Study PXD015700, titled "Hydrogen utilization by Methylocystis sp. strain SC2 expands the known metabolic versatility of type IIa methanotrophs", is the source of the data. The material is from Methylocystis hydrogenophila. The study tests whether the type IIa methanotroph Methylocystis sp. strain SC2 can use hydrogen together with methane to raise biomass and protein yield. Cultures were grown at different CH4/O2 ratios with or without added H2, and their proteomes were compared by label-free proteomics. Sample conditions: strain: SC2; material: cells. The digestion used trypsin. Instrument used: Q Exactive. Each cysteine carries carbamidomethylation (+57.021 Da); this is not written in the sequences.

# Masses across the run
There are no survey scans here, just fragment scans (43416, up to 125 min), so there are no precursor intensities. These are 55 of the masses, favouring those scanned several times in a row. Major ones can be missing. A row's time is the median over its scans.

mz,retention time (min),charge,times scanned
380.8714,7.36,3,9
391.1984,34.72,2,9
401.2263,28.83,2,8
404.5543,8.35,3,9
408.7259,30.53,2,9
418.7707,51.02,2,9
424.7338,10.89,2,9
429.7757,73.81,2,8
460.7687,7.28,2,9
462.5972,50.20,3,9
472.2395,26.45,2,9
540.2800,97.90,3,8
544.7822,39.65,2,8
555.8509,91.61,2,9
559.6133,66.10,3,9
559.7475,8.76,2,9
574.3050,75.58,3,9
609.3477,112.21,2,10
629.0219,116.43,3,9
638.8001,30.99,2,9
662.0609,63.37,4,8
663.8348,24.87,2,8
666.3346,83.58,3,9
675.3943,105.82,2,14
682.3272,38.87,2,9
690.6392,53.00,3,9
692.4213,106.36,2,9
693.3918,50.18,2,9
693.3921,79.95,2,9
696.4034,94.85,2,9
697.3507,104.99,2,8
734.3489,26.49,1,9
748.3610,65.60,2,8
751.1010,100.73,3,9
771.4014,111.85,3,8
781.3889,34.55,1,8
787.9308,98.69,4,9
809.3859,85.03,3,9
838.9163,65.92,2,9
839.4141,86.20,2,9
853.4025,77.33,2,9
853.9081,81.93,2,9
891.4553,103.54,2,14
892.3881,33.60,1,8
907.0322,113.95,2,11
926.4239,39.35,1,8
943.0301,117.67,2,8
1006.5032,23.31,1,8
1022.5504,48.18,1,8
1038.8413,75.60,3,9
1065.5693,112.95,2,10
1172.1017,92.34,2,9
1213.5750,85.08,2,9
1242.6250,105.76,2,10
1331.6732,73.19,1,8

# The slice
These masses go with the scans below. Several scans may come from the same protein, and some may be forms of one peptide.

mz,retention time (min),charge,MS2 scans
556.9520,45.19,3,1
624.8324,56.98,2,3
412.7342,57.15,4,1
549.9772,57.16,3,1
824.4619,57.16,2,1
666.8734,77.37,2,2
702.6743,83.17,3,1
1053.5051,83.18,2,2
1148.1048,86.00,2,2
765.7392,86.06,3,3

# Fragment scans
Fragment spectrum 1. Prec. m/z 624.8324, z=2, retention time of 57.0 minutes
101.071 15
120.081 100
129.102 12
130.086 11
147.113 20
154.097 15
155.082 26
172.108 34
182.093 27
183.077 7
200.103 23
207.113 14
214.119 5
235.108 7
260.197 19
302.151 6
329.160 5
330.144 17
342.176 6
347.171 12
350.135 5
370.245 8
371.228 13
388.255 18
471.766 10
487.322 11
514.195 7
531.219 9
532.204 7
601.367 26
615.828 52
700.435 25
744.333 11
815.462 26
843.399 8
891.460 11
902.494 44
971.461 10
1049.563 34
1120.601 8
Interpretation: QAFSDVNVQLK, probability 99%
Source protein: LemA family protein (EHO51_13985, A0A3G8M7K7, Methylocystis rosea)
Marked peaks:
101.071,a1
120.081,Imm-F
129.102,y1-H2O
130.086,y1-NH3
147.113,y1
172.108,a2
182.093,b2-H2O
183.077,b2-NH3
200.103,b2
207.113,int(FS-CO)
214.119,int(VN)
235.108,int(FS)
260.197,y2
329.160,b3-H2O
330.144,b3-NH3
342.176,int(NVQ)
347.171,b3
350.135,int(FSD)
370.245,y3-H2O
371.228,y3-NH3
388.255,y3
487.322,y4
531.219,b5-H2O
532.204,b5-NH3
601.367,y5
615.828,prec-H2O++
700.435,y6
744.333,b7-H2O
815.462,y7
843.399,b8-H2O
902.494,y8
971.461,b9-H2O
1049.563,y9
1120.601,y10

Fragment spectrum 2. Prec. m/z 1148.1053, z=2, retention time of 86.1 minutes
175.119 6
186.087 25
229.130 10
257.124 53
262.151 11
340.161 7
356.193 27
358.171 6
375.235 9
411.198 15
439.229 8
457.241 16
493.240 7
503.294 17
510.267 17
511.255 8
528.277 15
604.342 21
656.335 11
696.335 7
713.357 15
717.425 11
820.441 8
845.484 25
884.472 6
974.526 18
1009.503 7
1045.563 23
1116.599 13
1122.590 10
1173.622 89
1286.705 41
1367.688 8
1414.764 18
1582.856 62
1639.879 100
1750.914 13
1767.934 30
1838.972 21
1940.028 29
Interpretation: NAAVTAQGPAQIGAAEGALTGALSR, probability 99%
Source protein: LemA family protein (EHO51_13985, A0A3G8M7K7, Methylocystis rosea)
Marked peaks:
175.119,y1
186.087,b2
229.130,a3
257.124,b3
262.151,y2
356.193,b4
358.171,int(TAQG)
375.235,y3
439.229,b5-H2O
457.241,b5
503.294,y5
510.267,b6-H2O
511.255,b6-NH3
528.277,b6
604.342,y6
656.335,b7
696.335,b8-NH3
713.357,b8
717.425,y7
820.441,y18++
845.484,y9
884.472,y19++
974.526,y10
1009.503,b11
1045.563,y11
1116.599,y12
1122.590,b12
1173.622,y13
1286.705,y14
1414.764,y15
1582.856,y17
1639.879,y18
1750.914,y19-NH3
1767.934,y19
1838.972,y20
1940.028,y21

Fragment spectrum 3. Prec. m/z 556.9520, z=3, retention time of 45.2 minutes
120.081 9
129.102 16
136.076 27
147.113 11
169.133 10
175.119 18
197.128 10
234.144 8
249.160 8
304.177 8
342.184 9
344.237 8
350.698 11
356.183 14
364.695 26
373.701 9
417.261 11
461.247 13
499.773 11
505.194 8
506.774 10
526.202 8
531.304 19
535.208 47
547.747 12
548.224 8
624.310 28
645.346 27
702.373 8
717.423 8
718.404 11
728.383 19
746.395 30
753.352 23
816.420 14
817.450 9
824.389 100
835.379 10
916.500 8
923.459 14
Interpretation: RFLNNTVAEYNATR, probability 99%
Source protein: LemA family protein (EHO51_13985, A0A3G8M7K7, Methylocystis rosea)
Marked peaks:
120.081,Imm-F
136.076,Imm-Y
175.119,y1
304.177,b2
364.695,b6-H2O++
373.701,b6++
417.261,b3
461.247,y4
531.304,b4
624.310,y5
645.346,b5
718.404,a6
728.383,b6-H2O
746.395,b6
753.352,y6
824.389,y7
916.500,b8
923.459,y8

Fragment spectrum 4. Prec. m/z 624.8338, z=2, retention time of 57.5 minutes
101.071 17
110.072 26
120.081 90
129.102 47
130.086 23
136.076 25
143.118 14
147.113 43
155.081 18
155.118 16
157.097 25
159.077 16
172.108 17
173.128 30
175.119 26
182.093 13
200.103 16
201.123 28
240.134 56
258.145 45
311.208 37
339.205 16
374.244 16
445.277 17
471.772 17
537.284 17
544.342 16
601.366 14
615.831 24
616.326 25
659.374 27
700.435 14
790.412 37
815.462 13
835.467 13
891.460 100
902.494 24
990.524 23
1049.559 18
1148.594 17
Same precursor as scan 1. Recurring here: scan 1's b2, y1, y5, y6, y7, y8 and y9.
Interpretation: QAFSDVNVQLK, probability 98%
Source protein: LemA family protein (EHO51_13985, A0A3G8M7K7, Methylocystis rosea)
Marked peaks:
101.071,a1
120.081,Imm-F
129.102,y1-H2O
130.086,y1-NH3
147.113,y1
172.108,a2
182.093,b2-H2O
200.103,b2
601.366,y5
615.831,prec-H2O++
616.326,prec-H2O++ iso1
700.435,y6
815.462,y7
902.494,y8
1049.559,y9
Likely also present: VGTVTMDVAGAVK (2+), giving b2 157.097, b3 258.145, y5 445.277, y6 544.342, y7 659.374, y8 790.412, y9 891.460, y10 990.524, y12 1148.594

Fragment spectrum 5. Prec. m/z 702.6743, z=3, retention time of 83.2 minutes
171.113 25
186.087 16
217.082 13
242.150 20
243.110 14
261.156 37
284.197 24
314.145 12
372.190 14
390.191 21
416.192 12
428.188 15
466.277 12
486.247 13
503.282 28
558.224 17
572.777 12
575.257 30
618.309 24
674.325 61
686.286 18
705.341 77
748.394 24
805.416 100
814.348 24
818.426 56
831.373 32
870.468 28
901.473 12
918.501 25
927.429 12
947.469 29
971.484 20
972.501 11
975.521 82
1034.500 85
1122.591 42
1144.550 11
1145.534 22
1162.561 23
Interpretation: ANQNFQQLQSELSDIENK, probability 99%
Source protein: LemA family protein (EHO51_13985, A0A3G8M7K7, Methylocystis rosea)
Marked peaks:
186.087,b2
217.082,int(SE)
242.150,int(QL)
243.110,int(NQ)
261.156,y2
314.145,b3
372.190,y3-H2O
428.188,b4
503.282,y4
572.777,y10-H2O++
575.257,b5
618.309,y5
686.286,b6-NH3
705.341,y6
814.348,b7-NH3
818.426,y7
831.373,b7
927.429,b8-NH3
947.469,y8
1034.500,y9
1144.550,y10-H2O
1145.534,y10-NH3
1162.561,y10
Likely also present: VALFGLGGSGLSTAR (2+), giving b2 171.113, b3 284.197, y8 748.394, y9 805.416, y10 918.501, y11 975.521, y12 1122.591

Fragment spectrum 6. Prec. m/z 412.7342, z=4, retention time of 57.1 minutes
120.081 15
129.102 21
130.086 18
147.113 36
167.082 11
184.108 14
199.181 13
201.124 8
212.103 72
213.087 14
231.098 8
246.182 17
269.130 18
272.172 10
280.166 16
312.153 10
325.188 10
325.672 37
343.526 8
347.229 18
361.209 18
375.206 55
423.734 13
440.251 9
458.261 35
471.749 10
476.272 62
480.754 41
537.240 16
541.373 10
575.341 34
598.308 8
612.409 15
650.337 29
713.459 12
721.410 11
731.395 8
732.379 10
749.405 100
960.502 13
Interpretation: QRHDLVPNLVETVK, probability 99%
Source protein: LemA family protein (EHO51_13985, A0A3G8M7K7, Methylocystis rosea)
Marked peaks:
129.102,y1-H2O
130.086,y1-NH3
147.113,y1
184.108,int(PN-CO)
201.124,int(TV)
212.103,int(PN)
213.087,int(ET-H2O)
231.098,int(ET)
246.182,y2
269.130,b4++
325.188,int(PNL)
325.672,b5++
347.229,y3
375.206,b6++
423.734,b7++
458.261,y4-H2O
471.749,b8-H2O++
476.272,y4
480.754,b8++
575.341,y5
650.337,b5
721.410,a6
731.395,b6-H2O
732.379,b6-NH3
749.405,b6
960.502,b8

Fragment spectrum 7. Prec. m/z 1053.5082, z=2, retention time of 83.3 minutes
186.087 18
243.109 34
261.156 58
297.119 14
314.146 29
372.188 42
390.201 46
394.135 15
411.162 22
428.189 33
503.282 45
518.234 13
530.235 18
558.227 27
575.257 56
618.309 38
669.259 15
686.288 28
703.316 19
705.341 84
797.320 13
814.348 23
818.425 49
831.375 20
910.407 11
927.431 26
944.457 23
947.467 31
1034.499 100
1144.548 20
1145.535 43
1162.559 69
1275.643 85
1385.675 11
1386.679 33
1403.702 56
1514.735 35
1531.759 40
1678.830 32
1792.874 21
The same neutral mass as scan 5, in a different charge state and at about the same time. Recurring here: scan 5's y2, y4, y5, y6, y7, y8, y9 and y10.
Interpretation: ANQNFQQLQSELSDIENK, probability 99%
Source protein: LemA family protein (EHO51_13985, A0A3G8M7K7, Methylocystis rosea)
Marked peaks:
186.087,b2
243.109,int(NQ)
261.156,y2
297.119,b3-NH3
314.146,b3
372.188,y3-H2O
390.201,y3
411.162,b4-NH3
428.189,b4
503.282,y4
518.234,int(QNFQ)
558.227,b5-NH3
575.257,b5
618.309,y5
686.288,b6-NH3
703.316,b6
705.341,y6
814.348,b7-NH3
818.425,y7
831.375,b7
927.431,b8-NH3
944.457,b8
947.467,y8
1034.499,y9
1144.548,y10-H2O
1145.535,y10-NH3
1162.559,y10
1275.643,y11
1386.679,y12-NH3
1403.702,y12
1514.735,y13-NH3
1531.759,y13
1678.830,y14
1792.874,y15

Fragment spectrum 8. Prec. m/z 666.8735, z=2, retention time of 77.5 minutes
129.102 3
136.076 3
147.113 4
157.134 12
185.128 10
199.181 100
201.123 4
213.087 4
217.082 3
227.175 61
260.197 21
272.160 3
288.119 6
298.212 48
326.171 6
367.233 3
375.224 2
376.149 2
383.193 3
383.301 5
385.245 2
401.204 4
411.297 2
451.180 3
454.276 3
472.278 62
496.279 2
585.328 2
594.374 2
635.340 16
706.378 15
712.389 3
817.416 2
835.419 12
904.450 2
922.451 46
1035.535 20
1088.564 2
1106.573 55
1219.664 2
Interpretation: LIALSEAYPDLK, probability 99%
Source protein: LemA family protein (EHO51_13985, A0A3G8M7K7, Methylocystis rosea)
Marked peaks:
129.102,y1-H2O
136.076,Imm-Y
147.113,y1
157.134,int(IA-CO)
185.128,int(IA)
199.181,a2
201.123,int(LS)
213.087,int(PD)
217.082,int(SE)
227.175,b2
260.197,y2
272.160,int(ALS)
288.119,int(SEA)
298.212,b3
326.171,int(PDL)
375.224,y3
376.149,int(YPD)
383.301,a4
385.245,int(IALS)
401.204,int(ALSE)
411.297,b4
451.180,int(SEAY)
472.278,y4
635.340,y5
706.378,y6
817.416,y7-H2O
835.419,y7
904.450,y8-H2O
922.451,y8
1035.535,y9
1088.564,y10-H2O
1106.573,y10
1219.664,y11

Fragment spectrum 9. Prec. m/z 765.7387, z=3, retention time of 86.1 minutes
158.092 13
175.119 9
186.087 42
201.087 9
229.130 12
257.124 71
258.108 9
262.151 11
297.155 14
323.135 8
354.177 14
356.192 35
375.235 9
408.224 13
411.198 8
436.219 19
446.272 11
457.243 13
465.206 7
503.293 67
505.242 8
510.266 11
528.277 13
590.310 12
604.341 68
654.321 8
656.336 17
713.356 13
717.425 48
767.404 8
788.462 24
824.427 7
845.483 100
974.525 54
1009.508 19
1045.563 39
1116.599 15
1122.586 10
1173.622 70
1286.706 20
The same neutral mass as scan 2, at another charge and at about the same time. The peaks in common include that scan's y6, y7, y9, y10, y11, y12, y13 and y14.
Interpretation: NAAVTAQGPAQIGAAEGALTGALSR, probability 99%
Source protein: LemA family protein (EHO51_13985, A0A3G8M7K7, Methylocystis rosea)
Marked peaks:
158.092,a2
175.119,y1
186.087,b2
201.087,int(AE)
229.130,a3
257.124,b3
258.108,int(AEG)
262.151,y2
297.155,int(PAQ)
354.177,int(AQGP)
356.192,b4
375.235,y3
446.272,y4
457.243,b5
503.293,y5
510.266,b6-H2O
528.277,b6
604.341,y6
656.336,b7
713.356,b8
717.425,y7
788.462,y8
845.483,y9
974.525,y10
1009.508,b11
1045.563,y11
1116.599,y12
1122.586,b12
1173.622,y13
1286.706,y14

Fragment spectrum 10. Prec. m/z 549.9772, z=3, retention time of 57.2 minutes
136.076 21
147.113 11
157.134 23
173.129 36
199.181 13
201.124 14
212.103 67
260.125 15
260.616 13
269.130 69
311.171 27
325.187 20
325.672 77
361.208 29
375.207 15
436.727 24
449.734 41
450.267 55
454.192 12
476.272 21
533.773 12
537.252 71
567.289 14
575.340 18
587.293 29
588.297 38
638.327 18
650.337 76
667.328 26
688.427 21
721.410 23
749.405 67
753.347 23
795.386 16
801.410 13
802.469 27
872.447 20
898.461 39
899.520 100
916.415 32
Same neutral mass as scan 6, at another charge and at about the same time. Recurring here: scan 6's b4++, b5, b5++, b6, b6++, y1, y4 and y5.
Interpretation: QRHDLVPNLVETVK, probability 99%
Source protein: LemA family protein (EHO51_13985, A0A3G8M7K7, Methylocystis rosea)
Marked peaks:
147.113,y1
173.129,int(TV-CO)
201.124,int(TV)
212.103,int(PN)
260.125,b4-H2O++
260.616,b4-NH3++
269.130,b4++
311.171,int(VPN)
325.187,int(PNL)
325.672,b5++
375.207,b6++
450.267,y8++
476.272,y4
537.252,b4
575.340,y5
650.337,b5
688.427,y6
721.410,a6
749.405,b6
802.469,y7
899.520,y8

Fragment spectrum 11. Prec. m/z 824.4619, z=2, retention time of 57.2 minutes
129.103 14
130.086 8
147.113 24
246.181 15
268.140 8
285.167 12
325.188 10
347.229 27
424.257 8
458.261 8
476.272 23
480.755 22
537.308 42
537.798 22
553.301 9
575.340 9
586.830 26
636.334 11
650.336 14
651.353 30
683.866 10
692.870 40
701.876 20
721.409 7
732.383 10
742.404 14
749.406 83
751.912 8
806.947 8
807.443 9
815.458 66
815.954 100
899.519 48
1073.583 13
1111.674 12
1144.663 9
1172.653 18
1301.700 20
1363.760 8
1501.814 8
The same neutral mass as scan 10, in a different charge state and at about the same time. The peaks in common include scan 10's b5, b6, y1, y4, y5 and y8.
Interpretation: QRHDLVPNLVETVK, probability 99%
Source protein: LemA family protein (EHO51_13985, A0A3G8M7K7, Methylocystis rosea)
Marked peaks:
129.103,y1-H2O
130.086,y1-NH3
147.113,y1
246.181,y2
268.140,b2-NH3
285.167,b2
325.188,int(PNL)
347.229,y3
424.257,int(LVPN)
458.261,y4-H2O
476.272,y4
480.755,b8++
553.301,int(PNLVE)
575.340,y5
586.830,b10++
650.336,b5
651.353,b11++
692.870,b12-H2O++
701.876,b12++
721.409,a6
732.383,b6-NH3
742.404,b13-H2O++
749.406,b6
815.458,prec-H2O++
815.954,prec-NH3++
899.519,y8
1073.583,b9
1111.674,y10
1144.663,a10
1172.653,b10
1301.700,b11
1363.760,y12
1501.814,b13

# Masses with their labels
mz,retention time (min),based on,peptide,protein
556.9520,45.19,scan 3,RFLNNTVAEYNATR,LemA family protein (A0A3G8M7K7)
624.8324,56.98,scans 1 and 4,QAFSDVNVQLK,LemA family protein (A0A3G8M7K7)
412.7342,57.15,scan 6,QRHDLVPNLVETVK,LemA family protein (A0A3G8M7K7)
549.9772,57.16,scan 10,QRHDLVPNLVETVK,LemA family protein (A0A3G8M7K7)
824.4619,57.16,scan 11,QRHDLVPNLVETVK,LemA family protein (A0A3G8M7K7)
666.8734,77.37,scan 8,LIALSEAYPDLK,LemA family protein (A0A3G8M7K7)
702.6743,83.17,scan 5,ANQNFQQLQSELSDIENK,LemA family protein (A0A3G8M7K7)
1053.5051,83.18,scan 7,ANQNFQQLQSELSDIENK,LemA family protein (A0A3G8M7K7)
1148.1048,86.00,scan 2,NAAVTAQGPAQIGAAEGALTGALSR,LemA family protein (A0A3G8M7K7)
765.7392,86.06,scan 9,NAAVTAQGPAQIGAAEGALTGALSR,LemA family protein (A0A3G8M7K7)

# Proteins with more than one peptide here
- Scans 1, 2, 3, 4, 5, 6, 7, 8, 9, 10 and 11: 6 peptides of LemA family protein (EHO51_13985, A0A3G8M7K7, Methylocystis rosea). These scans cover residues 33-57, 75-129 and 135-148 of its 186 residues.